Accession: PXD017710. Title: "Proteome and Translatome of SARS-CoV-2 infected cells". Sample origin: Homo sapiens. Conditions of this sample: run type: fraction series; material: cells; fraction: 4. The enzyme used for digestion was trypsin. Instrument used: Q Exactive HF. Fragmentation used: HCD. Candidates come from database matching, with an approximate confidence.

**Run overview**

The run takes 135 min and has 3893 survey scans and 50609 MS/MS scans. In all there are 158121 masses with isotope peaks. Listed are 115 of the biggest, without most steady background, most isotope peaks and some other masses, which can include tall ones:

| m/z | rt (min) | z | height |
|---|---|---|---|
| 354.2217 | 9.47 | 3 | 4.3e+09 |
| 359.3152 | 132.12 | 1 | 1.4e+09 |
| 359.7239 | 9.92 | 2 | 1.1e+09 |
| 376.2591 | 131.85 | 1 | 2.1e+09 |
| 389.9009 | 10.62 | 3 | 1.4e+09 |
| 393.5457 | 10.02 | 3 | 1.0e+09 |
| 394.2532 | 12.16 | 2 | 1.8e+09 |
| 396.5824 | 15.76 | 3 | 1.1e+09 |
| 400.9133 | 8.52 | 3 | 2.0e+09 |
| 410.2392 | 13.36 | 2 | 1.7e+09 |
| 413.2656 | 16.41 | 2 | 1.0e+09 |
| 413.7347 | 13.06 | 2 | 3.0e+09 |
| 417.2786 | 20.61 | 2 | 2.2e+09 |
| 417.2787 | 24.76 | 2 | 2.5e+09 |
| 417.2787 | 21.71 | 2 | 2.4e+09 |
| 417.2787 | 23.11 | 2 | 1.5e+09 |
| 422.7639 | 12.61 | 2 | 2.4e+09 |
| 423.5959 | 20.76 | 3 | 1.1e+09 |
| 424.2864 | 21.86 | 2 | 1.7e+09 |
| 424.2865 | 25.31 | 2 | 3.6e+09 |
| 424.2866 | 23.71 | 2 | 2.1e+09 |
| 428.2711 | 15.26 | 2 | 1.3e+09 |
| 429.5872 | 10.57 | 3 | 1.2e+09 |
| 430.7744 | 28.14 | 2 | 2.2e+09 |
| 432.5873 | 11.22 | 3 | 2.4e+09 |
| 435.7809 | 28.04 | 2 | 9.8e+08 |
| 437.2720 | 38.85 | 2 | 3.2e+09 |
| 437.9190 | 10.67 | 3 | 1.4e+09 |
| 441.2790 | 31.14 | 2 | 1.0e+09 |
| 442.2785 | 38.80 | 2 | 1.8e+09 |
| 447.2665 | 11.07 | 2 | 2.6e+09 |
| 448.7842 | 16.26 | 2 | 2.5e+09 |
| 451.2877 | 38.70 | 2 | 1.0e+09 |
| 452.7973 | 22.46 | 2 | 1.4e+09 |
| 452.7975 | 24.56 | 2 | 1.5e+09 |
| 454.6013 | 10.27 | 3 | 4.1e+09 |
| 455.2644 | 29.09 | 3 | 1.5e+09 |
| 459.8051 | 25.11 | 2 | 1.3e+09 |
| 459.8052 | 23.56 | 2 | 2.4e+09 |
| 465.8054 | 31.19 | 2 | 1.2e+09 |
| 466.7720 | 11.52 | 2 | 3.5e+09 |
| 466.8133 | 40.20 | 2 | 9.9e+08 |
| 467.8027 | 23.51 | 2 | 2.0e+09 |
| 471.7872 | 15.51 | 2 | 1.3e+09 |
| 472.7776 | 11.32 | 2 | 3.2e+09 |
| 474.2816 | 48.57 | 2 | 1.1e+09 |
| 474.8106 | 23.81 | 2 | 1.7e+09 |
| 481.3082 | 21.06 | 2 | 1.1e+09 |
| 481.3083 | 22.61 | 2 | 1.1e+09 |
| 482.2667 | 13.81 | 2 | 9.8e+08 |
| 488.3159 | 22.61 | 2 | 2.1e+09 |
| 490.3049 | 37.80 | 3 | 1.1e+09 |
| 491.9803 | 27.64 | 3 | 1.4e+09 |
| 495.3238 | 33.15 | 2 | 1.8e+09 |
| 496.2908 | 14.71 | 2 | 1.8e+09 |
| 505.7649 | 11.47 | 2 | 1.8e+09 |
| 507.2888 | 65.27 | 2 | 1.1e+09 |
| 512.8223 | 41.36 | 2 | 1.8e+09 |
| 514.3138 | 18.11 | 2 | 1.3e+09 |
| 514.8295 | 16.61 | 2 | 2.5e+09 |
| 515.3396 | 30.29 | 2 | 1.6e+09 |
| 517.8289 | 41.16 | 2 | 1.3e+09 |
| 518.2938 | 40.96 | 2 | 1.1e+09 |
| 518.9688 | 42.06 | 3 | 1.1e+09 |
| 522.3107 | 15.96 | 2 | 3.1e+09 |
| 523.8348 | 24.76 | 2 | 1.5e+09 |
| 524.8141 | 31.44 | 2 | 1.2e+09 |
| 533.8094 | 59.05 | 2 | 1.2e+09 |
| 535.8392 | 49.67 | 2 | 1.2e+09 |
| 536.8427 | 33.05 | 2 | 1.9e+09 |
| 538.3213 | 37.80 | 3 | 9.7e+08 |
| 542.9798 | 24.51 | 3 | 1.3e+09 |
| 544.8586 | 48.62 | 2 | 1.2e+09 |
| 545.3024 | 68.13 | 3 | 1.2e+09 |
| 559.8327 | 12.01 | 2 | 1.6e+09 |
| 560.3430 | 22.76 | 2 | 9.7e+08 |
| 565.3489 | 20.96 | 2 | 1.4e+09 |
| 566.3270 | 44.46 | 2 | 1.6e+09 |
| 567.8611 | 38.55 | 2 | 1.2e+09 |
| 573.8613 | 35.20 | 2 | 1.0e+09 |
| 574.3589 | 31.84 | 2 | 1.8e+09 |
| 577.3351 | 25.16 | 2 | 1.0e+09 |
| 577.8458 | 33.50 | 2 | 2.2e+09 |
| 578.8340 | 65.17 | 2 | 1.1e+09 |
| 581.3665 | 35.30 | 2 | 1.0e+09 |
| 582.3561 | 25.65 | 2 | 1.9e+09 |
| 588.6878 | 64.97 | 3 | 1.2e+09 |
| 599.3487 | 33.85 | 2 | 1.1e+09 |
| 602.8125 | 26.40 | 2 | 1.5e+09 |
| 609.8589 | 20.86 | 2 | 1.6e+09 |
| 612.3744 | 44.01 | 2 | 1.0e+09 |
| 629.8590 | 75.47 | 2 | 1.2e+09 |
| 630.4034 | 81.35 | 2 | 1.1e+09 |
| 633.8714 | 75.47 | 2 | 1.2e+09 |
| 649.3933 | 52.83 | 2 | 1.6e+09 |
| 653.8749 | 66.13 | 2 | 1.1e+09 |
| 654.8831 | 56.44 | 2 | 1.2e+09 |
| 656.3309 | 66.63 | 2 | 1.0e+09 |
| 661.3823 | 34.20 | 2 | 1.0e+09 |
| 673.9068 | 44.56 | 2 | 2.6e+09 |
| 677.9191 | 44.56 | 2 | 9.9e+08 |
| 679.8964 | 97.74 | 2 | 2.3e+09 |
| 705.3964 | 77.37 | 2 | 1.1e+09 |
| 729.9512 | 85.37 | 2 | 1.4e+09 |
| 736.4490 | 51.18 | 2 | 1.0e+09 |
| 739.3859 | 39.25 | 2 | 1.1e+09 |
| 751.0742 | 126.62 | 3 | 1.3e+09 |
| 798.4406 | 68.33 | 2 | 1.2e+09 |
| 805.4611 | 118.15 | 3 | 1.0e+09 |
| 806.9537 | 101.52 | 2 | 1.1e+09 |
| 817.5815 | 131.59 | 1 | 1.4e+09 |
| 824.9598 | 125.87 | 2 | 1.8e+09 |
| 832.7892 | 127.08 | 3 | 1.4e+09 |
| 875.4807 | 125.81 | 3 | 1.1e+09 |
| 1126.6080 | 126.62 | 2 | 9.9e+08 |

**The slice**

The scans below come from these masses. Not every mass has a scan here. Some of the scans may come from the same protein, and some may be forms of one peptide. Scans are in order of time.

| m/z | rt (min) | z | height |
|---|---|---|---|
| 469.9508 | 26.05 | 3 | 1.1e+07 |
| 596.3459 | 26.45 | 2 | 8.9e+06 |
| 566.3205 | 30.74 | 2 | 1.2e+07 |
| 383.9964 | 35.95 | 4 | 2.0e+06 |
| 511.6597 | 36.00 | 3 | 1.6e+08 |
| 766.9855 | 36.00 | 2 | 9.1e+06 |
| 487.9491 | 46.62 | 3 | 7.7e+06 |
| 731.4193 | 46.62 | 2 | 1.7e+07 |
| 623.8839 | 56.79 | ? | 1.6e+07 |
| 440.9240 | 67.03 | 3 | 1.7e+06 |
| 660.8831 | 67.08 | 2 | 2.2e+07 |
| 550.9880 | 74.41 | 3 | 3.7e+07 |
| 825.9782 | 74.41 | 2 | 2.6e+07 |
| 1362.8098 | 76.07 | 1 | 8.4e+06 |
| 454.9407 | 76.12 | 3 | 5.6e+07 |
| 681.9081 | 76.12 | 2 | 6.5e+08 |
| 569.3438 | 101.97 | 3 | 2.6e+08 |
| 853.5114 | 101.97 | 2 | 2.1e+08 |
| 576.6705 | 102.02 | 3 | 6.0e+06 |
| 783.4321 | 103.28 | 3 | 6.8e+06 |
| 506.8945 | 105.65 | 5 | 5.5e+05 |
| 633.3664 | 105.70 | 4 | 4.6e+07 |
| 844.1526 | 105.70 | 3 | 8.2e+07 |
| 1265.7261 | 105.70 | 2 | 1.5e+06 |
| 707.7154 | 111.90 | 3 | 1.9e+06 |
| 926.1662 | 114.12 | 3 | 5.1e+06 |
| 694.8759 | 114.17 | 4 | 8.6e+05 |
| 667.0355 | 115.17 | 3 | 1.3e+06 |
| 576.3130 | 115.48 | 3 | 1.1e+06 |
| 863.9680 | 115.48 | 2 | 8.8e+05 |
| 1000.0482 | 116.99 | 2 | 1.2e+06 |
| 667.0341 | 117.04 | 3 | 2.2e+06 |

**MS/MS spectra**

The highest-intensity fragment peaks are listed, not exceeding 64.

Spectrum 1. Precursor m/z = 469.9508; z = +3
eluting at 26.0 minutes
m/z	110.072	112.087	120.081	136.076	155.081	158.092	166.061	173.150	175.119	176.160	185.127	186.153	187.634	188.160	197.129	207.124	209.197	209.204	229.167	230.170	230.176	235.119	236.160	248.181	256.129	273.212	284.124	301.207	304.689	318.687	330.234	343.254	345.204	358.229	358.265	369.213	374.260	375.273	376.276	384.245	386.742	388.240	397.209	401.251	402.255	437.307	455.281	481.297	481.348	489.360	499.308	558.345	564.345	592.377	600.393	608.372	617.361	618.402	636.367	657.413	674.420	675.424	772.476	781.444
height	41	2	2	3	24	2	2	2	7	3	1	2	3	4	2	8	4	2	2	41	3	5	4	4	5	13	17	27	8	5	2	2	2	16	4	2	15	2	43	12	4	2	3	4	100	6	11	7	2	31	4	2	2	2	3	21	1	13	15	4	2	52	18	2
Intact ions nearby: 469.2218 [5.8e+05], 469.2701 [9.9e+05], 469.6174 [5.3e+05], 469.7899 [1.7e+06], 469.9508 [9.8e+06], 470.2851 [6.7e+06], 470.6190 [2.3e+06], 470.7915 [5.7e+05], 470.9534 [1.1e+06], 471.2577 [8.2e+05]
Possible identities:
* (tmt)-ATPHPGELK(tmt) - 99%
From: Leucine-rich repeat-containing protein 1 (LRRC1, Q9BTT6)
Marked peaks: immonium H = 110.072, int. PG = 155.081, int. PH-28 = 207.124, whole tag = 230.170, int. PH = 235.119, a1 = 273.212, int. PGE = 284.124, b1 = 301.207, b4^2 = 318.687, y1-18 = 358.265, a2 = 374.260, y1 = 376.276, b2-18 = 384.245, y5^2 = 386.742, int. PGEL = 397.209, b2 = 402.255, b3-18 = 481.297, y2 = 489.360, b3 = 499.308, y3-18 = 600.393, a4 = 608.372, y3 = 618.402, b4 = 636.367, y4-18 = 657.413, y4 = 675.424, y5 = 772.476

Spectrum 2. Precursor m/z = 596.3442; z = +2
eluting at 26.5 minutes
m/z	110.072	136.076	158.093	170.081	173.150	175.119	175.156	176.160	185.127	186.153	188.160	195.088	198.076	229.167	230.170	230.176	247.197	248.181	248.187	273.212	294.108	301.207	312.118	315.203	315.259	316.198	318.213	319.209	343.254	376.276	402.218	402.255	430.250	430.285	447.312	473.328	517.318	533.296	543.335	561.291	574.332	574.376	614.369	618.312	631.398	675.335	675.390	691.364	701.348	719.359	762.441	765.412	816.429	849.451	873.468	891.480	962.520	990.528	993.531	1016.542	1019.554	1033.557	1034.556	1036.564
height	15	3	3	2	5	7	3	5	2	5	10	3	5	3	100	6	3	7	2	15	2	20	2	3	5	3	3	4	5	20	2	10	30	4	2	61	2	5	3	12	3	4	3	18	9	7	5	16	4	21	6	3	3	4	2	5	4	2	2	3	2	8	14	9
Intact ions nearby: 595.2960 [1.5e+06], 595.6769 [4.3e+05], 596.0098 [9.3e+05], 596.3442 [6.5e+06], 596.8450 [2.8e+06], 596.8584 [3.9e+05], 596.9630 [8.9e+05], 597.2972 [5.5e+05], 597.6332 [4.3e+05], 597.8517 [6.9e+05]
Possible identities:
* (tmt)-AEMGTPK(tmt) - 99%
From: Exosome complex component RRP42 (EXOSC7, Q15024)
Marked peaks: whole tag = 230.170, a1 = 273.212, b1 = 301.207, y1 = 376.276, a2 = 402.255, b2 = 430.250, y2 = 473.328, a3 = 533.296, b3 = 561.291, y3 = 574.376, y4-17 = 614.369, b4 = 618.312, y4 = 631.398, a5 = 691.364, b5-18 = 701.348, b5 = 719.359, y5 = 762.441, y6-18 = 873.468, y6 = 891.480

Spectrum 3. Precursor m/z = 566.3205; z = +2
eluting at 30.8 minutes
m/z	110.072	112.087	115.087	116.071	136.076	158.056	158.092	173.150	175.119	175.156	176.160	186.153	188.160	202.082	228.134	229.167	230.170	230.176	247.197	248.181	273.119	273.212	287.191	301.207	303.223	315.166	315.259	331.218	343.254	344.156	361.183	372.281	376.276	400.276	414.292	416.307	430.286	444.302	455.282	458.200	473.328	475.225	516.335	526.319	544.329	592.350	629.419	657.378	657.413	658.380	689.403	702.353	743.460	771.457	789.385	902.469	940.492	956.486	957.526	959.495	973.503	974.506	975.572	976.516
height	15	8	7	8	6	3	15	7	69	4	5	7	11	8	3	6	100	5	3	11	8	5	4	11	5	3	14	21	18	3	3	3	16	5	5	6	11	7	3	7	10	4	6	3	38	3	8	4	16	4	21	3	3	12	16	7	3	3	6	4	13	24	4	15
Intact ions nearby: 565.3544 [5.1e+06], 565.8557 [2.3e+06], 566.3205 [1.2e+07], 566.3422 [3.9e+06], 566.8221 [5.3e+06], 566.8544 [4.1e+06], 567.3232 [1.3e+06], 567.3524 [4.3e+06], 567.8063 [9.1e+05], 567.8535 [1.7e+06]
Possible identities:
* (tmt)-LSNLNADR - 99%
From: Leucine-rich repeat-containing protein 1 (LRRC1, Q9BTT6)
Marked peaks: immonium R-17 = 112.087, y1-17 = 158.092, y1 = 175.119, whole tag = 230.170, y2-17 = 273.119, int. SNL = 315.166, a1 = 315.259, b1 = 343.254, y3-17 = 344.156, y3 = 361.183, b2 = 430.286, y4-17 = 458.200, y4 = 475.225, a3 = 516.335, b3-18 = 526.319, b3 = 544.329, a4 = 629.419, b4 = 657.413, y6 = 702.353, a5 = 743.460, b5 = 771.457, y7 = 789.385, b7-17 = 940.492, b7 = 957.526

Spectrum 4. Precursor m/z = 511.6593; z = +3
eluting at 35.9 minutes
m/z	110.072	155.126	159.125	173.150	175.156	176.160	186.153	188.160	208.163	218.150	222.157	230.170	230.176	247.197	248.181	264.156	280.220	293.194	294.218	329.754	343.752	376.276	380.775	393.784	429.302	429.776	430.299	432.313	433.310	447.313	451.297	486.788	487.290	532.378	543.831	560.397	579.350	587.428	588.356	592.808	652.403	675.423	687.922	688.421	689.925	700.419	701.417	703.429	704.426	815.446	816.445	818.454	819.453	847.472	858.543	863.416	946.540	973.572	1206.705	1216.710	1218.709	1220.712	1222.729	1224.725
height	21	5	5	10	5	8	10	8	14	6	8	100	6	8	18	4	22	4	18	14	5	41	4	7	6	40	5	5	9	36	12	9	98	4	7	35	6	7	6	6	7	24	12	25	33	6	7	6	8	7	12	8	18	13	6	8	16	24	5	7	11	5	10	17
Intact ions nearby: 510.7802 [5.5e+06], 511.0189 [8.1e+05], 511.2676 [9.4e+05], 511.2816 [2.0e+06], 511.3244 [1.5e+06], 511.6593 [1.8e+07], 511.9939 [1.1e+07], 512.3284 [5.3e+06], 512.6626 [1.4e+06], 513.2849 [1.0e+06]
Possible identities:
* (tmt)-K(tmt)VGDDIAK(tmt) - 99%
From: Large ribosomal subunit protein uL11 (RPL12, P30050)
Marked peaks: whole tag = 230.170, y5^3 = 264.156, b1^2 = 294.218, b2^2 = 343.752, y1 = 376.276, y2-18 = 429.302, b4^2 = 429.776, y2 = 447.313, b5^2 = 487.290, b6^2 = 543.831, y3 = 560.397, b7^2 = 579.350, b1 = 587.428, y4 = 675.423, y6 = 847.472, b4 = 858.543, y7 = 946.540, b5 = 973.572

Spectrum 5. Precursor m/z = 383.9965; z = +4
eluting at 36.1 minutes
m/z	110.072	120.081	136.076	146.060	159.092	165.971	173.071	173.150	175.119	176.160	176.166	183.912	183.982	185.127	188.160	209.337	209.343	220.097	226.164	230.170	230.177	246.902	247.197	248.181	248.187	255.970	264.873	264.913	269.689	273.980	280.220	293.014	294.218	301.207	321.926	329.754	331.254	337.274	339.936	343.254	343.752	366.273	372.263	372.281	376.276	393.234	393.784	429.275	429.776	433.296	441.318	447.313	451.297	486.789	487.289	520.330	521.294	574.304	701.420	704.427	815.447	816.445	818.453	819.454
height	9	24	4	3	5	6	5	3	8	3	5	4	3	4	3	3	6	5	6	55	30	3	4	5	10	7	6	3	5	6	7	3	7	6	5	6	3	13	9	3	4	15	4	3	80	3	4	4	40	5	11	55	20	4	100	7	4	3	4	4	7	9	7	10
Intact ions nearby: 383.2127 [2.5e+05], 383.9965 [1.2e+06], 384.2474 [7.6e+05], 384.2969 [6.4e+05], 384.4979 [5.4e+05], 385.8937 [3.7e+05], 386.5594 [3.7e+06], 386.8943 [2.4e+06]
Same neutral mass as scan 4, in a different charge state and at about the same time. Shared peaks include scan 4's b1^2, b2^2, b4^2, b5^2, y1 and y2.
Possible identities:
* (tmt)-K(tmt)VGDDIAK(tmt) - 99%
From: Large ribosomal subunit protein uL11 (RPL12, P30050)
Marked peaks: int. IA = 185.127, whole tag = 230.170, b1^2 = 294.218, b2^2 = 343.752, b3^2 = 372.263, y1 = 376.276, b4^2 = 429.776, y2 = 447.313, b5^2 = 487.289

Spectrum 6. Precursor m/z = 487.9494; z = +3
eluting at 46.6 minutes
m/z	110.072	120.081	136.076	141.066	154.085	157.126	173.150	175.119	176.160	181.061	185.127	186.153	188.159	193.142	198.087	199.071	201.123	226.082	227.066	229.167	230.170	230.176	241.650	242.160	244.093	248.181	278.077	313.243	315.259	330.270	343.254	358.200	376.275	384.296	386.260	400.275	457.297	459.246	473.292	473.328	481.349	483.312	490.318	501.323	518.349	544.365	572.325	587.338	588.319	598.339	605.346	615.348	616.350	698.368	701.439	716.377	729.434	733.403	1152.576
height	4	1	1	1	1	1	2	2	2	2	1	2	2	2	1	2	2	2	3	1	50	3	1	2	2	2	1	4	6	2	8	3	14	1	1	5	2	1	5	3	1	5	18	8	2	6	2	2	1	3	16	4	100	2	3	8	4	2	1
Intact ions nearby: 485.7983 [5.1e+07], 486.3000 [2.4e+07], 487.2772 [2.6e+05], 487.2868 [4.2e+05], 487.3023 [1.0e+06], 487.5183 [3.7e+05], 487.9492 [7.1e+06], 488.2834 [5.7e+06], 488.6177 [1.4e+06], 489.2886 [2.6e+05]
Possible identities:
* (tmt)-IGTDIQDNK(tmt) - 99%
From: Farnesyl pyrophosphate synthase (FDPS, P14324)
Marked peaks: whole tag = 230.170, int. QD = 244.093, a1 = 315.259, b1 = 343.254, y4-18^2 = 358.200, y1 = 376.275, b2 = 400.275, y2-17 = 473.292, a3 = 473.328, b3-18 = 483.312, y2 = 490.318, b3 = 501.323, y3-18 = 587.338, y3-17 = 588.319, b4-18 = 598.339, y3 = 605.346, b4 = 616.350, a5 = 701.439, y4-17 = 716.377, b5 = 729.434, y4 = 733.403

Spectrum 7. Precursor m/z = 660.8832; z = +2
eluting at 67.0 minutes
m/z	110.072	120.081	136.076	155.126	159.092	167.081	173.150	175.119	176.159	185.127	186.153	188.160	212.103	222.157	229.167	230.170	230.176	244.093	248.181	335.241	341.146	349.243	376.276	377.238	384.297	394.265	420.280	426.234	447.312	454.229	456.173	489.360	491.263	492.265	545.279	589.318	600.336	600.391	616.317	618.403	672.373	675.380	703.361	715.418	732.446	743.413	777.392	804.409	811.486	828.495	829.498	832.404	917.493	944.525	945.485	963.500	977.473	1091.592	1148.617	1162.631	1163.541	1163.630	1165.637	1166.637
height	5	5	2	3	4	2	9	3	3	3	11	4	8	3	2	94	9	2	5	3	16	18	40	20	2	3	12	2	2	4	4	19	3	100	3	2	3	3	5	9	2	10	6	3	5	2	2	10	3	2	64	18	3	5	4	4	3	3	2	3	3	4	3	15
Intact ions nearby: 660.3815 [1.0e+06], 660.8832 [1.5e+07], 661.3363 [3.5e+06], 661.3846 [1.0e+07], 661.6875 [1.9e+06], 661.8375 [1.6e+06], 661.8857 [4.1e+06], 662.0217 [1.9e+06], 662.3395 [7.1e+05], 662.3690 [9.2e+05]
Possible identities:
* (tmt)-FDPNEIK(tmt) - 99%
From: Large ribosomal subunit protein uL11 (RPL12, P30050)
Marked peaks: immonium F = 120.081, int. PN = 212.103, whole tag = 230.170, int. NE = 244.093, int. PNE = 341.146, a1 = 349.243, y1 = 376.276, b1 = 377.238, int. PNEI = 454.229, int. DPNE = 456.173, y2 = 489.360, b2 = 492.265, b3 = 589.318, y3-18 = 600.391, y3 = 618.403, b4 = 703.361, y4-17 = 715.418, y4 = 732.446, a5 = 804.409, y5-18 = 811.486, y5 = 829.498, b5 = 832.404, a6 = 917.493, y6 = 944.525, b6 = 945.485

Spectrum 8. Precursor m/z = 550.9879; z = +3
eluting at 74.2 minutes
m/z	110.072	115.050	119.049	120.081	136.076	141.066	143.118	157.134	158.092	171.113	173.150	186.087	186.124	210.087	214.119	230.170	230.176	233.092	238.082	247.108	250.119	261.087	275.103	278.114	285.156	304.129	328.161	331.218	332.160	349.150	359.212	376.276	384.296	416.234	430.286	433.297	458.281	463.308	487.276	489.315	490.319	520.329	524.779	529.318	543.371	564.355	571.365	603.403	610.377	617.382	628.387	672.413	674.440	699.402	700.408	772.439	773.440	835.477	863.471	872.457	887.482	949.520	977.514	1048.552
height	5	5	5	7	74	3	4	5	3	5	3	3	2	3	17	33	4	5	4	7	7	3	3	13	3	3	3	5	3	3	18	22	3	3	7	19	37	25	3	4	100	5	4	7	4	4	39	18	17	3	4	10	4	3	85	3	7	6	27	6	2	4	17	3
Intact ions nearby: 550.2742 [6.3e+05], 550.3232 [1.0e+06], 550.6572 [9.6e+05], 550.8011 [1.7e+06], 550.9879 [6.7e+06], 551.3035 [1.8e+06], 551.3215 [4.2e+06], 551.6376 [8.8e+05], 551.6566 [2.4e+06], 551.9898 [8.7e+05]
Possible identities:
* (tmt)-EVLEYNAIGGK(tmt) - 99%
From: Farnesyl pyrophosphate synthase (FDPS, P14324)
Marked peaks: int. GG = 115.050, immonium Y = 136.076, int. IG-28 = 143.118, int. NA-28 = 158.092, int. IG = 171.113, int. NA = 186.087, whole tag = 230.170, int. YN-28 = 250.119, int. YN = 278.114, a1 = 331.218, int. YNA = 349.150, b1 = 359.212, y1 = 376.276, a2 = 430.286, y2 = 433.297, b2 = 458.281, y3 = 490.319, a3 = 543.371, b3 = 571.365, y4 = 603.403, a4 = 672.413, y5 = 674.440, b4 = 700.408, a5 = 835.477, b5 = 863.471, a6 = 949.520, b6 = 977.514, b7 = 1048.552

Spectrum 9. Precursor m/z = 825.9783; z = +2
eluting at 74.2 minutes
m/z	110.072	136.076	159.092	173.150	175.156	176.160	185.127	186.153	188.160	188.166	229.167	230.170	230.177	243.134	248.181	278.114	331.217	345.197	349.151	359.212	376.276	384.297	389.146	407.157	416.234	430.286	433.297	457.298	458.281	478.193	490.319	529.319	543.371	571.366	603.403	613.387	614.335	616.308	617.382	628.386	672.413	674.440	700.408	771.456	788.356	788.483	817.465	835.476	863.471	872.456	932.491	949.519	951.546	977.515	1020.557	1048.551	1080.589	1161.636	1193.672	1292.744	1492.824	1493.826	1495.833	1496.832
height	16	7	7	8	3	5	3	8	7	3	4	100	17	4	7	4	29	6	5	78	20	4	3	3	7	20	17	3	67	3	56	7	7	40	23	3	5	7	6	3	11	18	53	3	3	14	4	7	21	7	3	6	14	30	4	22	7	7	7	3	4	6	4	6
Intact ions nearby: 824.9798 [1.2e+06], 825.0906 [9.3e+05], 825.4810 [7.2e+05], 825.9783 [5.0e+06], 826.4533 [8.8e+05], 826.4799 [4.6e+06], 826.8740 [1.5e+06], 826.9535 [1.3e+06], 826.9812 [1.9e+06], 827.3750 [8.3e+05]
The same neutral mass as scan 8, in a different charge state and at about the same time. Recurring here: scan 8's b5, b6, b7, y1, y2, y3, y4 and y5.
Possible identities:
* (tmt)-EVLEYNAIGGK(tmt) - 99%
From: Farnesyl pyrophosphate synthase (FDPS, P14324)
Marked peaks: immonium Y = 136.076, int. AI = 185.127, whole tag = 230.170, int. LE = 243.134, int. YN = 278.114, a1 = 331.217, int. YNA = 349.151, b1 = 359.212, y1 = 376.276, int. EYN-18 = 389.146, int. EYN = 407.157, a2 = 430.286, y2 = 433.297, b2 = 458.281, int. EYNA = 478.193, y3 = 490.319, a3 = 543.371, b3 = 571.366, y4 = 603.403, a4 = 672.413, y5 = 674.440, b4 = 700.408, y6-17 = 771.456, y6 = 788.483, parent-17^2 = 817.465, a5 = 835.476, b5 = 863.471, a6 = 949.519, y7 = 951.546, b6 = 977.515, a7 = 1020.557, b7 = 1048.551, y8 = 1080.589, b8 = 1161.636, y9 = 1193.672, y10 = 1292.744

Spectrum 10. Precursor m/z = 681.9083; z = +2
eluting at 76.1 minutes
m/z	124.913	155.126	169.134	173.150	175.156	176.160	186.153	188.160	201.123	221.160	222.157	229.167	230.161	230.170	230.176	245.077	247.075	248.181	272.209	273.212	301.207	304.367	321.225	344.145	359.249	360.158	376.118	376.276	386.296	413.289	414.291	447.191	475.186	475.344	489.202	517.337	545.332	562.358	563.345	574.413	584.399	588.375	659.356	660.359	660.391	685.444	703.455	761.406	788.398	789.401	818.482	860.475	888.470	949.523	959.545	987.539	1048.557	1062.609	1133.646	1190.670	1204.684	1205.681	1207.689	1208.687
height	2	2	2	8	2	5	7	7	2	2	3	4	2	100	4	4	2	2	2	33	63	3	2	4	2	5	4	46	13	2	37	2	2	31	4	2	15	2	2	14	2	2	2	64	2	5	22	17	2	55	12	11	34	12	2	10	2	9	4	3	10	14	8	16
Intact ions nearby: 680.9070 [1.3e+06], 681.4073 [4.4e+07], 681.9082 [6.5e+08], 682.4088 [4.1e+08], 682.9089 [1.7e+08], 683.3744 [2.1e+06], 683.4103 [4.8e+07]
Possible identities:
* (tmt)-ALMDEVVK(tmt) - 99%
From: Phosphoglycerate kinase 1 (PGK1, P00558)
Marked peaks: whole tag = 230.170, int. DE = 245.077, int. MD = 247.075, a1 = 273.212, b1 = 301.207, int. DEV = 344.145, y1-17 = 359.249, int. LMD = 360.158, int. MDE = 376.118, y1 = 376.276, a2 = 386.296, b2 = 414.291, int. MDEV = 475.186, y2 = 475.344, int. LMDE = 489.202, a3 = 517.337, b3 = 545.332, y3 = 574.413, b4 = 660.359, y4-18 = 685.444, y4 = 703.455, a5 = 761.406, b5 = 789.401, y5 = 818.482, a6 = 860.475, b6 = 888.470, y6 = 949.523, a7 = 959.545, b7 = 987.539, y7 = 1062.609

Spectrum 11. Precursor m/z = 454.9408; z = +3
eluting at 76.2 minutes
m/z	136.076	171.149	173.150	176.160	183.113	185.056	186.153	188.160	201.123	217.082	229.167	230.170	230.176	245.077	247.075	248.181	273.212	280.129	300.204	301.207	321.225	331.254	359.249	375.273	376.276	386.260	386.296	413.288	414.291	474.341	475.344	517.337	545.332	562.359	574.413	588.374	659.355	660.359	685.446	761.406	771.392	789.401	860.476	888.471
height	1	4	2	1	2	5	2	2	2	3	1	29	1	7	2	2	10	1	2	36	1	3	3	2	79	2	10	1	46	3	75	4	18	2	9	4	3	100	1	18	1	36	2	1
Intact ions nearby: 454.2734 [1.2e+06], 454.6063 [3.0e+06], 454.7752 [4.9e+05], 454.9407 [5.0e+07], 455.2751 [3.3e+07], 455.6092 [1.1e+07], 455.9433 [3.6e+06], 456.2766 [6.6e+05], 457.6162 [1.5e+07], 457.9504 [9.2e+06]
The same neutral mass as scan 10, at another charge and at about the same time. Recurring here: scan 10's b2, b3, b4, b5, b6, y1, y2 and y3.
Possible identities:
* (tmt)-ALMDEVVK(tmt) - 99%
From: Phosphoglycerate kinase 1 (PGK1, P00558)
Marked peaks: int. DE-28 = 217.082, whole tag = 230.170, int. DE = 245.077, int. MD = 247.075, a1 = 273.212, b1 = 301.207, y1-17 = 359.249, y1 = 376.276, a2 = 386.296, b2 = 414.291, y2 = 475.344, a3 = 517.337, b3 = 545.332, y3 = 574.413, b4 = 660.359, y4-18 = 685.446, a5 = 761.406, b5-18 = 771.392, b5 = 789.401, a6 = 860.476, b6 = 888.471

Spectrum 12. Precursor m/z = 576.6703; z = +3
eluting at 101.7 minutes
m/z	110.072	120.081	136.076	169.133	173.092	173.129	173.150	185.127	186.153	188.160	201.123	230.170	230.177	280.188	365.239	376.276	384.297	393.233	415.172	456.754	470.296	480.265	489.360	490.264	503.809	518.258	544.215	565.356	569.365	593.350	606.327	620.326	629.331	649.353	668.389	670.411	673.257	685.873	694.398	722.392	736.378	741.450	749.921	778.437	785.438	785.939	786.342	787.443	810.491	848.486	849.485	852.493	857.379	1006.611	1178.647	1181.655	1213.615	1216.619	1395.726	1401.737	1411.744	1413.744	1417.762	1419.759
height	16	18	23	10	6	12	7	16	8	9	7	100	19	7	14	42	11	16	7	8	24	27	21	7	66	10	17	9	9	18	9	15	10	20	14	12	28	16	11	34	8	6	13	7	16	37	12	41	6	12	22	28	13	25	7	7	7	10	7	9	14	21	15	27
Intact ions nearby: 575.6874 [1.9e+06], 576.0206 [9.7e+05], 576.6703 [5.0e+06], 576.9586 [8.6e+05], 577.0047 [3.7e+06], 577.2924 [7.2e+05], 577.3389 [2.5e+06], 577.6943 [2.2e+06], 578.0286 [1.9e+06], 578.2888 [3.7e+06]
Possible identities:
* (tmt)-YSLEPVAVELK(tmt) plus a sodium ion in place of a proton (+21.982 Da), site not determined - 90%
From: Phosphoglycerate kinase 1 (PGK1, P00558)
Marked peaks: immonium Y = 136.076, whole tag = 230.170, a1 = 365.239, y1 = 376.276, b1 = 393.233, b2 = 480.265, y2 = 489.360, y7^2 = 503.809, int. PVAVE(na) = 518.258, a3 = 565.356, b3 = 593.350, y10^2 = 668.389, a4 = 694.398, b4 = 722.392, y5 = 810.491, y7 = 1006.611

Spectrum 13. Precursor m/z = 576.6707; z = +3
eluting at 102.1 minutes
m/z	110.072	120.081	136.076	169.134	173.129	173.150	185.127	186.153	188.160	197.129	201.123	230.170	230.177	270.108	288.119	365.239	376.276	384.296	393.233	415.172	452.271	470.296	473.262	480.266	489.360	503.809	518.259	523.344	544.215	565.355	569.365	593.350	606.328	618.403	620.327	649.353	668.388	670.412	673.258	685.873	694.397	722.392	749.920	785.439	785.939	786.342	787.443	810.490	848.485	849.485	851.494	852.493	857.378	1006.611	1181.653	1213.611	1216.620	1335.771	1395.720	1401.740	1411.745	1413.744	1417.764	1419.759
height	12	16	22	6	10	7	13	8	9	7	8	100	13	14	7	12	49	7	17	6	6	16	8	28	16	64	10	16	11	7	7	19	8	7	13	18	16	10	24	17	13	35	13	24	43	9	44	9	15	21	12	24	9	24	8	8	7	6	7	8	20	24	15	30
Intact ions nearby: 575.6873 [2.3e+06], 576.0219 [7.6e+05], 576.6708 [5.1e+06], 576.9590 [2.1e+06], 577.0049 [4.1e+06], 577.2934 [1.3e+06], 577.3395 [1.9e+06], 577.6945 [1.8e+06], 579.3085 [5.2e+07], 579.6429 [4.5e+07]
Possible identities: no reliable match

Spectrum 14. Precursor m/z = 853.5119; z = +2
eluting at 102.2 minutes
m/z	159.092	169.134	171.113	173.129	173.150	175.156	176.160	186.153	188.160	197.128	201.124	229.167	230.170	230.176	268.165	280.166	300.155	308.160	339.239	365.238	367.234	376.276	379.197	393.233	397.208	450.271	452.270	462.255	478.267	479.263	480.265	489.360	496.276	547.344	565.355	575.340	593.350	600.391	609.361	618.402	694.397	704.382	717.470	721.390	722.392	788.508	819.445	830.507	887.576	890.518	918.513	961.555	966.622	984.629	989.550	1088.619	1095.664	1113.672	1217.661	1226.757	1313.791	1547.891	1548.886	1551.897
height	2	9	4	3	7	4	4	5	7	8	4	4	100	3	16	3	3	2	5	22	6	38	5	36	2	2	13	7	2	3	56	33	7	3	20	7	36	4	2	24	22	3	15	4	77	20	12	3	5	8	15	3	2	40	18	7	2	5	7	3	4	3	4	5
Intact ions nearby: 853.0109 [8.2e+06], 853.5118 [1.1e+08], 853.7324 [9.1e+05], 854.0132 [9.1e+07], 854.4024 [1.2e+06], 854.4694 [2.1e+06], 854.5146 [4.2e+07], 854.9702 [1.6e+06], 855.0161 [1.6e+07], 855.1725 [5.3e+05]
Relative to scan 12, the neutral mass is about 21.98 Da lighter. Recurring here: scan 12's b1, b2, b3, b4, y1 and y2. Shifted by that mass: scan 12's y5 to 788.508, y7 to 984.629.
Possible identities:
* (tmt)-YSLEPVAVELK(tmt) - 99%
From: Phosphoglycerate kinase 1 (PGK1, P00558)
Marked peaks: int. PV-28 = 169.134, int. VA = 171.113, int. SL-28 = 173.129, int. PV = 197.128, int. SL = 201.124, whole tag = 230.170, int. PVA = 268.165, int. AVE = 300.155, a1 = 365.238, int. PVAV = 367.234, y1 = 376.276, b1 = 393.233, int. EPVA = 397.208, a2 = 452.270, b2-18 = 462.255, b2 = 480.265, y2 = 489.360, int. PVAVE = 496.276, a3 = 565.355, b3-18 = 575.340, b3 = 593.350, y3-18 = 600.391, int. PVAVEL = 609.361, y3 = 618.402, a4 = 694.397, b4-18 = 704.382, y4 = 717.470, b4 = 722.392, y5 = 788.508, b5 = 819.445, y6 = 887.576, a6 = 890.518, b6 = 918.513, a7 = 961.555, y7-18 = 966.622, y7 = 984.629, b7 = 989.550, b8 = 1088.619, y8-18 = 1095.664, y8 = 1113.672, b9 = 1217.661, y9 = 1226.757, y10 = 1313.791

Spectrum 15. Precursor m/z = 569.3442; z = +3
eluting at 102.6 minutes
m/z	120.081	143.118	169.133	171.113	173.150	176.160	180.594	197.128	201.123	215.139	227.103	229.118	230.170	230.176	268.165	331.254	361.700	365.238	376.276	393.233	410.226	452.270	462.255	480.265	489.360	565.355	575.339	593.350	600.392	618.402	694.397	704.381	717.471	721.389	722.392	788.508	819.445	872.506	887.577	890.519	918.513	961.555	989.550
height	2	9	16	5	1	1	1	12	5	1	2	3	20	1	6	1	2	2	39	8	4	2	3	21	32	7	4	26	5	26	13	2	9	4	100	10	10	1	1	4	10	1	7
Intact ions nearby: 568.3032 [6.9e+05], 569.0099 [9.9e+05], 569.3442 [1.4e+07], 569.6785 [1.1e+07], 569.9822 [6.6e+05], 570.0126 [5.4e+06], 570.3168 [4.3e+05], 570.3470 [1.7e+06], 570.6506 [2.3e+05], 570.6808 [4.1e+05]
The same neutral mass as scan 14, at another charge and at about the same time. The peaks in common include scan 14's b6, b7, y1, y2, y3, y4, y5 and y6.
Possible identities:
* (tmt)-YSLEPVAVELK(tmt) - 99%
From: Phosphoglycerate kinase 1 (PGK1, P00558)
Marked peaks: int. VA-28 = 143.118, int. PV-28 = 169.133, int. VA = 171.113, int. PV = 197.128, int. SL = 201.123, int. EP = 227.103, int. VE = 229.118, whole tag = 230.170, int. PVA = 268.165, a1 = 365.238, y1 = 376.276, b1 = 393.233, a2 = 452.270, b2-18 = 462.255, b2 = 480.265, y2 = 489.360, a3 = 565.355, b3-18 = 575.339, b3 = 593.350, y3-18 = 600.392, y3 = 618.402, a4 = 694.397, b4-18 = 704.381, y4 = 717.471, b4 = 722.392, y5 = 788.508, b5 = 819.445, y6 = 887.577, a6 = 890.519, b6 = 918.513, a7 = 961.555, b7 = 989.550

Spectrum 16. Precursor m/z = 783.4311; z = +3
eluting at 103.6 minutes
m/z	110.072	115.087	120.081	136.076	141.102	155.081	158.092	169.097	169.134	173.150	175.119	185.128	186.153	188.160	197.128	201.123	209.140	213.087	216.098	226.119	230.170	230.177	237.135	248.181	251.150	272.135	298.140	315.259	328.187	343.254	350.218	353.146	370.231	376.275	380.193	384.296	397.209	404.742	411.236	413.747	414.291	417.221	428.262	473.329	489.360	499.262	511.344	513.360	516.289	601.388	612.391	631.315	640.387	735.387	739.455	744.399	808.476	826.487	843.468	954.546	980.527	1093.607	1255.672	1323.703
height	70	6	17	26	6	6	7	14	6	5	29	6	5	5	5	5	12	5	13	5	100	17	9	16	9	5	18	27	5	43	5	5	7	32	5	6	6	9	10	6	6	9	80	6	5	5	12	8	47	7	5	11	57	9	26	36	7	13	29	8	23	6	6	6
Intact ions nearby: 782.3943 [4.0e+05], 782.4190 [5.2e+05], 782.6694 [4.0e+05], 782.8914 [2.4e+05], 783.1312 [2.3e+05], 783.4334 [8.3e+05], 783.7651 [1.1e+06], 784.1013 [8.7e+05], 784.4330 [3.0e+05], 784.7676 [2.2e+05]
Possible identities:
* (tmt)-IPAEVSQATELHVLDVAGNR - 99%
From: Leucine-rich repeat-containing protein 1 (LRRC1, Q9BTT6)
Marked peaks: immonium H = 110.072, int. PA-28 = 141.102, y1-17 = 158.092, int. PA = 169.097, y1 = 175.119, int. HV-28 = 209.140, int. SQ = 216.098, whole tag = 230.170, int. HV = 237.135, int. LH = 251.150, y2-17 = 272.135, int. PAE = 298.140, a1 = 315.259, int. VLD = 328.187, b1 = 343.254, int. LHV = 350.218, int. ELH = 380.193, int. PAEV = 397.209, y4 = 417.221, y5-17 = 499.262, b3 = 511.344, y5 = 516.289, a4 = 612.391, y6 = 631.315, b4 = 640.387, b5 = 739.455, y7 = 744.399, b6-18 = 808.476, b6 = 826.487, y8 = 843.468, b7 = 954.546, y9 = 980.527, y10 = 1093.607, b10 = 1255.672, y12 = 1323.703

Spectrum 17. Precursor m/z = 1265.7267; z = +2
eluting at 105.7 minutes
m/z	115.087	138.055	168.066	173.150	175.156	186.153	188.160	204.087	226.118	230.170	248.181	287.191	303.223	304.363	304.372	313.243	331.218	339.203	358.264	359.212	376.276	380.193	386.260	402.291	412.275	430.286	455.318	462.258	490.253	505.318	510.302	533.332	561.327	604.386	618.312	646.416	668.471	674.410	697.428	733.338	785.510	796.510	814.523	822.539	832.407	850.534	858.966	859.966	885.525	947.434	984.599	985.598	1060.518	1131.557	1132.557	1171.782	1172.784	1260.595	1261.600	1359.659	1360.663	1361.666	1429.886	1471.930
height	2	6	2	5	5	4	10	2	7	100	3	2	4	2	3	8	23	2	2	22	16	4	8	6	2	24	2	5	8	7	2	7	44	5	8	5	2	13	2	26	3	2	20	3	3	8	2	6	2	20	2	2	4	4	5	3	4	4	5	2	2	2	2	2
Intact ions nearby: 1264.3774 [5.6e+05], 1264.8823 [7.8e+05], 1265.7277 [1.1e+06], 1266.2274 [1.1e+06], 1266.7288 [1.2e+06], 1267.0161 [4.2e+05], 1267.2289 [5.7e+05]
Possible identities:
* (tmt)-EMQDVDLAEVK(tmt)PLVEK(tmt) - 99%
From: Protein NDRG1 (NDRG1, Q92597)
Marked peaks: whole tag = 230.170, a1 = 331.218, y1-18 = 358.264, b1 = 359.212, y1 = 376.276, a2 = 462.258, b2 = 490.253, y2 = 505.318, y3 = 604.386, b3 = 618.312, b4 = 733.338, y5-18 = 796.510, y5 = 814.523, b5 = 832.407, b11^2 = 858.966, b6 = 947.434, b7 = 1060.518, b8 = 1131.557, b8 M+1 = 1132.557, y6 = 1171.782, y6 M+1 = 1172.784, b9 = 1260.595, b9 M+1 = 1261.600, b10 = 1359.659, b10 M+1 = 1360.663, b10 M+2 = 1361.666

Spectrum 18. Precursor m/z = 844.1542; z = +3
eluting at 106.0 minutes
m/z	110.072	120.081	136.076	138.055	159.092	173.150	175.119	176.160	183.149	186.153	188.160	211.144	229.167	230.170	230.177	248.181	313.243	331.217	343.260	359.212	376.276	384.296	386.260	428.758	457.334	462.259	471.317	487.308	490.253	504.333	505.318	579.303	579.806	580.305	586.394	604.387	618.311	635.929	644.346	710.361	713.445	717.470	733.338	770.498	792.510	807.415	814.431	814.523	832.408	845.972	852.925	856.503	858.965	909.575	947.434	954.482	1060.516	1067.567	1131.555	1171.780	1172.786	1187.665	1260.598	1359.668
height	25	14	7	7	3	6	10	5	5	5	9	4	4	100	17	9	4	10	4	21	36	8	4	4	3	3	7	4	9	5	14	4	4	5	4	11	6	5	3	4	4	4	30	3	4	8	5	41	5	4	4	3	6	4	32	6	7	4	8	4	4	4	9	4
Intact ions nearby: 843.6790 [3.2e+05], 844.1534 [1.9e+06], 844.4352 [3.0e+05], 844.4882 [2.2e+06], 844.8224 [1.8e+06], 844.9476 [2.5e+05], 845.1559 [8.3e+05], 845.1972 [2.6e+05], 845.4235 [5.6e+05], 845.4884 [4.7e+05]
Same neutral mass as scan 17, in a different charge state and at about the same time. The peaks in common include scan 17's b9, b10, b11^2, y1, y2, y3, y5 and y6.
Possible identities:
* (tmt)-EMQDVDLAEVK(tmt)PLVEK(tmt) - 99%
From: Protein NDRG1 (NDRG1, Q92597)
Marked peaks: int. PL-28 = 183.149, int. PL = 211.144, whole tag = 230.170, a1 = 331.217, b1 = 359.212, y1 = 376.276, int. VK(tmt) = 457.334, a2 = 462.259, y2-18 = 487.308, b2 = 490.253, y2 = 505.318, y6^2 = 586.394, y3 = 604.387, b3 = 618.311, y7^2 = 635.929, y4 = 717.470, b4 = 733.338, y10^2 = 792.510, y5 = 814.523, b5 = 832.408, b11^2 = 858.965, b6 = 947.434, b7 = 1060.516, b8 = 1131.555, y6 = 1171.780, y6 M+1 = 1172.786, b9 = 1260.598, b10 = 1359.668

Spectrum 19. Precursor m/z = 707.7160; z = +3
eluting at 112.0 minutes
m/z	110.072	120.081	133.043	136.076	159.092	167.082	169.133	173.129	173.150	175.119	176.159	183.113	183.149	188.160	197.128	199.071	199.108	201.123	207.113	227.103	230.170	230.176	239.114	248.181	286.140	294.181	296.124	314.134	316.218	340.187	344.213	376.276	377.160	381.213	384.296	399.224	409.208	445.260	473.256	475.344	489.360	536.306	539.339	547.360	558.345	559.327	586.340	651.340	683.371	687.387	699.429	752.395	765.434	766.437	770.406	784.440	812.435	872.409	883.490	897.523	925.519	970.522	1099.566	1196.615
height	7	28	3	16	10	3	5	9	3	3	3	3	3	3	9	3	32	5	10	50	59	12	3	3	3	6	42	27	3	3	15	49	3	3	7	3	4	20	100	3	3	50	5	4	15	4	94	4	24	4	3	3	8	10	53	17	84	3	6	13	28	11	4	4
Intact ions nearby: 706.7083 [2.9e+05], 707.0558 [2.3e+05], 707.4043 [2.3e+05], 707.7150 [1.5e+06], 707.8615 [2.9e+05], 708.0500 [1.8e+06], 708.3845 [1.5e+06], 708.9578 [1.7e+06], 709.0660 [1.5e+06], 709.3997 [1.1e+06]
Possible identities:
* (tmt)-NEIPEIPESISFC(cam)K(tmt) - 99%
From: Leucine-rich repeat-containing protein 1 (LRRC1, Q9BTT6)
Marked peaks: immonium F = 120.081, immonium C(cam) = 133.043, int. SI-28 = 173.129, int. SI-18 = 183.113, int. PE-28 = 199.108, int. SI = 201.123, int. PE = 227.103, whole tag = 230.170, int. PES-18 = 296.124, int. PES = 314.134, a1 = 316.218, int. EIP = 340.187, b1 = 344.213, y1 = 376.276, a2 = 445.260, b2 = 473.256, y2 = 536.306, a3 = 558.345, b3 = 586.340, y3 = 683.371, y4-18 = 752.395, y4 = 770.406, a5 = 784.440, b5 = 812.435, y5 = 883.490, a6 = 897.523, b6 = 925.519, y6 = 970.522, y7 = 1099.566, y8 = 1196.615

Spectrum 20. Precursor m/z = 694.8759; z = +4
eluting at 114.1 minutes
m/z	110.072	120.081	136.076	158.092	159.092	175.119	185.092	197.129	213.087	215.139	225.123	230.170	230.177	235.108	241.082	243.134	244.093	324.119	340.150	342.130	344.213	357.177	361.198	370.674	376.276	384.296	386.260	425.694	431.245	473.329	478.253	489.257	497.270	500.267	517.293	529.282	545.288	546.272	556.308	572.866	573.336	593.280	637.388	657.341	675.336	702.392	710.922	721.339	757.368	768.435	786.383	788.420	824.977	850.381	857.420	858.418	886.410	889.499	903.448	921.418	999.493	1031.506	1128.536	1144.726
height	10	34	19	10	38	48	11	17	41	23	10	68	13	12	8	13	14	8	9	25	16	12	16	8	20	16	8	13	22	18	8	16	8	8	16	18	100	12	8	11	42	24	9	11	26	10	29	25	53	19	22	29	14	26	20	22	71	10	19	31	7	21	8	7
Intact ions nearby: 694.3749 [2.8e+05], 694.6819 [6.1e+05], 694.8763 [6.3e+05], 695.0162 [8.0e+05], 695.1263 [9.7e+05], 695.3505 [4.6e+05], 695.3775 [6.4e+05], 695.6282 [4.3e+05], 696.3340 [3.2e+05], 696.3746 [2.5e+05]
Possible identities:
* (tmt)-NSNPDEIEIDFETLK(tmt)PSTLR - 99%
From: Bromodomain-containing protein 4 (BRD4, O60885)
Marked peaks: immonium F = 120.081, y1-17 = 158.092, y1 = 175.119, int. PS = 185.092, int. TL-18 = 197.129, int. PD = 213.087, int. TL = 215.139, int. EI-18 = 225.123, whole tag = 230.170, int. EI = 243.134, int. PDE-18 = 324.119, int. PDE = 342.130, b1 = 344.213, b2 = 431.245, a3 = 517.293, b3 = 545.288, y5-17 = 556.308, y8^2 = 572.866, y5 = 573.336, y9^2 = 637.388, y10^2 = 710.922, b5 = 757.368, y11^2 = 768.435, y12^2 = 824.977, a6 = 858.418, b6 = 886.410, y13^2 = 889.499, b7 = 999.493, b8 = 1128.536, y8 = 1144.726

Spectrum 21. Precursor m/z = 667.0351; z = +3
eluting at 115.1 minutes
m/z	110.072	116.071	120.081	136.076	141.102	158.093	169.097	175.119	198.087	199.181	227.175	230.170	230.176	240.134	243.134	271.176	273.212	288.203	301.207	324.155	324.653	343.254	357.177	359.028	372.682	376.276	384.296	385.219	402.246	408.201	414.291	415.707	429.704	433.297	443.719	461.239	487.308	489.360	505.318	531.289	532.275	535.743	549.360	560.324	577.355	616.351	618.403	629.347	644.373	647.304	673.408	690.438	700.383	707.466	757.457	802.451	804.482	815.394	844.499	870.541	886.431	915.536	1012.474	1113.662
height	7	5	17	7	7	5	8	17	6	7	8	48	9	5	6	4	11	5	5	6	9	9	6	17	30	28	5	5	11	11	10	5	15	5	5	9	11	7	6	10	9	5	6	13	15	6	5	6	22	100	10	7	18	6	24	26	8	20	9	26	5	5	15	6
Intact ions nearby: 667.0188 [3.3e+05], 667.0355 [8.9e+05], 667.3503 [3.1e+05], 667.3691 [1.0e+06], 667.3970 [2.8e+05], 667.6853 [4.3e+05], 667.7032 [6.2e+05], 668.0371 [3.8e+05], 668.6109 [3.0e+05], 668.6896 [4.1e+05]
Possible identities:
* (tmt)-AC(cam)AN(deam)PAAGSVILLENLR - 99%
From: Phosphoglycerate kinase 1 (PGK1, P00558)
Marked peaks: y1-17 = 158.093, y1 = 175.119, whole tag = 230.170, int. PAA = 240.134, y2-17 = 271.176, a1 = 273.212, y2 = 288.203, b1 = 301.207, int. LEN = 357.177, y3-17 = 385.219, y3 = 402.246, b2 = 461.239, y4 = 531.289, b3 = 532.275, y5 = 644.373, b4 = 647.304, y6 = 757.457, b6 = 815.394, y7 = 870.541, b7 = 886.431, b9-18 = 1012.474, y10 = 1113.662

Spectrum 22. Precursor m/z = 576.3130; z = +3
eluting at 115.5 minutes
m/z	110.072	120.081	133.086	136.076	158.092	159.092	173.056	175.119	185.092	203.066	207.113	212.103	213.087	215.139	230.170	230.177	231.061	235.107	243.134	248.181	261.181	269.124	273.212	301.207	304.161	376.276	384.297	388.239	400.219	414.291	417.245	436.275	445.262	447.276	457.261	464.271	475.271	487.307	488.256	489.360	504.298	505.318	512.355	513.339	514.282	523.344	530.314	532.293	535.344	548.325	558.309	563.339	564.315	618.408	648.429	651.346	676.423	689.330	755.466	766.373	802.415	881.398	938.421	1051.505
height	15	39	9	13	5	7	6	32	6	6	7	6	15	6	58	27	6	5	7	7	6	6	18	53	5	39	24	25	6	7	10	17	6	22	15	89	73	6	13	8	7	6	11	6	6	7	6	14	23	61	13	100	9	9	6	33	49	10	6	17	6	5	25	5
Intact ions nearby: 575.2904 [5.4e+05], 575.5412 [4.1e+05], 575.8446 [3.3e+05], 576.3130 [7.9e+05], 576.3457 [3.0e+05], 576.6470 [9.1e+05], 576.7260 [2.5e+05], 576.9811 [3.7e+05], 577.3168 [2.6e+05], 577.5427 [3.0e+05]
Possible identities:
* (tmt)-AYVLLGDDSFLER - 99%
From: ER degradation-enhancing alpha-mannosidase-like protein 3 (EDEM3, Q9BZQ6)
Marked peaks: immonium F = 120.081, immonium Y = 136.076, y1-17 = 158.092, int. GD = 173.056, y1 = 175.119, int. DS = 203.066, int. SF-28 = 207.113, int. LE-28 = 215.139, whole tag = 230.170, int. DD = 231.061, int. SF = 235.107, int. LE = 243.134, a1 = 273.212, b1 = 301.207, y2 = 304.161, y3-17 = 400.219, y3 = 417.245, a2 = 436.275, b2 = 464.271, a3 = 535.344, b3 = 563.339, y4 = 564.315, a4 = 648.429, y5 = 651.346, b4 = 676.423, y6 = 766.373, y7 = 881.398, y8 = 938.421, y9 = 1051.505

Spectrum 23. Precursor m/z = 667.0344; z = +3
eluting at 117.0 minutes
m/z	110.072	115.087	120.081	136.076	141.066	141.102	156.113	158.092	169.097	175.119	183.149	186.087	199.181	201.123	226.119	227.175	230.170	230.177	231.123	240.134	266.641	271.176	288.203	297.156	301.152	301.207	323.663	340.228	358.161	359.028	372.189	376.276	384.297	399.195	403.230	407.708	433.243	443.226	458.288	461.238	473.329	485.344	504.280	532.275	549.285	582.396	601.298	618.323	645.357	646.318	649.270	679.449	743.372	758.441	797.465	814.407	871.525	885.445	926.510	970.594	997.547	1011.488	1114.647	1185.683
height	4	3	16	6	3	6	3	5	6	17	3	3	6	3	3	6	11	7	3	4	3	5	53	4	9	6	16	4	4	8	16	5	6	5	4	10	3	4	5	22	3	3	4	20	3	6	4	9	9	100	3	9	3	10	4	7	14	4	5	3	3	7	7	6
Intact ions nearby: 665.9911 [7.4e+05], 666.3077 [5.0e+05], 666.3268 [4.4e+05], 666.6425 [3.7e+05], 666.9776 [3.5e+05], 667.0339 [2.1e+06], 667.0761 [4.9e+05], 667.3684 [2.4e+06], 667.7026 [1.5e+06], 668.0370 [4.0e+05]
Same precursor as scan 21, but 2 min later. A modification may sit on another residue here, which would move the fragments between the two sites. Recurring here: that scan's b1, b2, b3, y1 and y2.
Possible identities:
* (tmt)-AC(cam)ANPAAGSVILLEN(deam)LR - 99%
From: Phosphoglycerate kinase 1 (PGK1, P00558)
Marked peaks: int. PA-28 = 141.102, y1-17 = 158.092, int. PA = 169.097, y1 = 175.119, int. AN = 186.087, int. IL-28 = 199.181, int. IL = 227.175, whole tag = 230.170, int. PAA = 240.134, y4^2 = 266.641, y2-17 = 271.176, y2 = 288.203, int. PAAG = 297.156, b1 = 301.207, int. LEN(deam) = 358.161, y3 = 403.230, a2 = 433.243, b2-18 = 443.226, b2 = 461.238, a3 = 504.280, b3 = 532.275, a4 = 618.323, y5 = 645.357, b4 = 646.318, b5 = 743.372, y6 = 758.441, b6 = 814.407, y7 = 871.525, b7 = 885.445, y8 = 970.594, b9-18 = 1011.488, y10 = 1114.647, y11 = 1185.683

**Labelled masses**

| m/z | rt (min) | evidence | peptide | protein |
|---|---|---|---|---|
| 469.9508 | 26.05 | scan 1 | (tmt)-ATPHPGELK(tmt) | LRRC1 |
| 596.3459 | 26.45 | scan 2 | (tmt)-AEMGTPK(tmt) | EXOSC7 |
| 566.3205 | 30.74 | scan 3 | (tmt)-LSNLNADR | LRRC1 |
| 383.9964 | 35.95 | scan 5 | (tmt)-K(tmt)VGDDIAK(tmt) | RPL12 |
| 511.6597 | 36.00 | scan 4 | (tmt)-K(tmt)VGDDIAK(tmt) | RPL12 |
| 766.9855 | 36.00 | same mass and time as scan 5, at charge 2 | (tmt)-K(tmt)VGDDIAK(tmt) | RPL12 |
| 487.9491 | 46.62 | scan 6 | (tmt)-IGTDIQDNK(tmt) | FDPS |
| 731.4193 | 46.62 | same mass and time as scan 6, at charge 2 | (tmt)-IGTDIQDNK(tmt) | FDPS |
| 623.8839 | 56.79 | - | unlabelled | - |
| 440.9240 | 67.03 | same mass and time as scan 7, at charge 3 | (tmt)-FDPNEIK(tmt) | RPL12 |
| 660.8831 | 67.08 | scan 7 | (tmt)-FDPNEIK(tmt) | RPL12 |
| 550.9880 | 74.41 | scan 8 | (tmt)-EVLEYNAIGGK(tmt) | FDPS |
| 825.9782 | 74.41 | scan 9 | (tmt)-EVLEYNAIGGK(tmt) | FDPS |
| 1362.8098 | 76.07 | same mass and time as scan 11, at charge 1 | (tmt)-ALMDEVVK(tmt) | PGK1 |
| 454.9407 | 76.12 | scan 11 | (tmt)-ALMDEVVK(tmt) | PGK1 |
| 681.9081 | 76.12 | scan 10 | (tmt)-ALMDEVVK(tmt) | PGK1 |
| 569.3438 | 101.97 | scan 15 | (tmt)-YSLEPVAVELK(tmt) | PGK1 |
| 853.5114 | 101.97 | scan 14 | (tmt)-YSLEPVAVELK(tmt) | PGK1 |
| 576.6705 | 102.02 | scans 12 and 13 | (tmt)-YSLEPVAVELK(tmt), carrying a sodium ion in place of a proton (+21.982 Da) at an undetermined site | PGK1 |
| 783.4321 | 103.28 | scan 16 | (tmt)-IPAEVSQATELHVLDVAGNR | LRRC1 |
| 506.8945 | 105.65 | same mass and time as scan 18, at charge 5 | (tmt)-EMQDVDLAEVK(tmt)PLVEK(tmt) | NDRG1 |
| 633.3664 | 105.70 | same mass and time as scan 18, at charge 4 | (tmt)-EMQDVDLAEVK(tmt)PLVEK(tmt) | NDRG1 |
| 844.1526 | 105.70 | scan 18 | (tmt)-EMQDVDLAEVK(tmt)PLVEK(tmt) | NDRG1 |
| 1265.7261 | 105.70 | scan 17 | (tmt)-EMQDVDLAEVK(tmt)PLVEK(tmt) | NDRG1 |
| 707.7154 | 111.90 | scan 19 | (tmt)-NEIPEIPESISFC(cam)K(tmt) | LRRC1 |
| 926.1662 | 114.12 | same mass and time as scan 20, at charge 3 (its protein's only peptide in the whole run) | (tmt)-NSNPDEIEIDFETLK(tmt)PSTLR | BRD4 (rests on one peptide) |
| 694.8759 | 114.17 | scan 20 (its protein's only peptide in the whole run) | (tmt)-NSNPDEIEIDFETLK(tmt)PSTLR | BRD4 (rests on one peptide) |
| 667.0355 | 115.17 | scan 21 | (tmt)-AC(cam)AN(deam)PAAGSVILLENLR | PGK1 |
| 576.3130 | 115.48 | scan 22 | (tmt)-AYVLLGDDSFLER | EDEM3 |
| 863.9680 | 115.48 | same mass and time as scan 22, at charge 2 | (tmt)-AYVLLGDDSFLER | EDEM3 |
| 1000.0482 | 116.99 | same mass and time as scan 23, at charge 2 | (tmt)-AC(cam)ANPAAGSVILLEN(deam)LR | PGK1 |
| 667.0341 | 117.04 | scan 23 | (tmt)-AC(cam)ANPAAGSVILLEN(deam)LR | PGK1 |

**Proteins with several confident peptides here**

- Scans 1, 3, 16 and 19: 4 peptides of Leucine-rich repeat-containing protein 1 (LRRC1, Q9BTT6). These scans cover residues 92-105, 314-321, 350-369 and 479-487 of its 524 residues.
- Scans 4, 5 and 7: 2 peptides of Large ribosomal subunit protein uL11 (RPL12, P30050). These scans cover residues 5-11 and 41-48 of its 165 residues.
- Scans 6, 8 and 9: 2 peptides of Farnesyl pyrophosphate synthase (FDPS, P14324). These scans cover residues 113-123 and 324-332 of its 419 residues.
- Scans 10, 11, 12, 14, 15, 21 and 23: 3 peptides of Phosphoglycerate kinase 1 (PGK1, P00558). These scans cover residues 76-86, 107-123 and 354-361 of its 417 residues.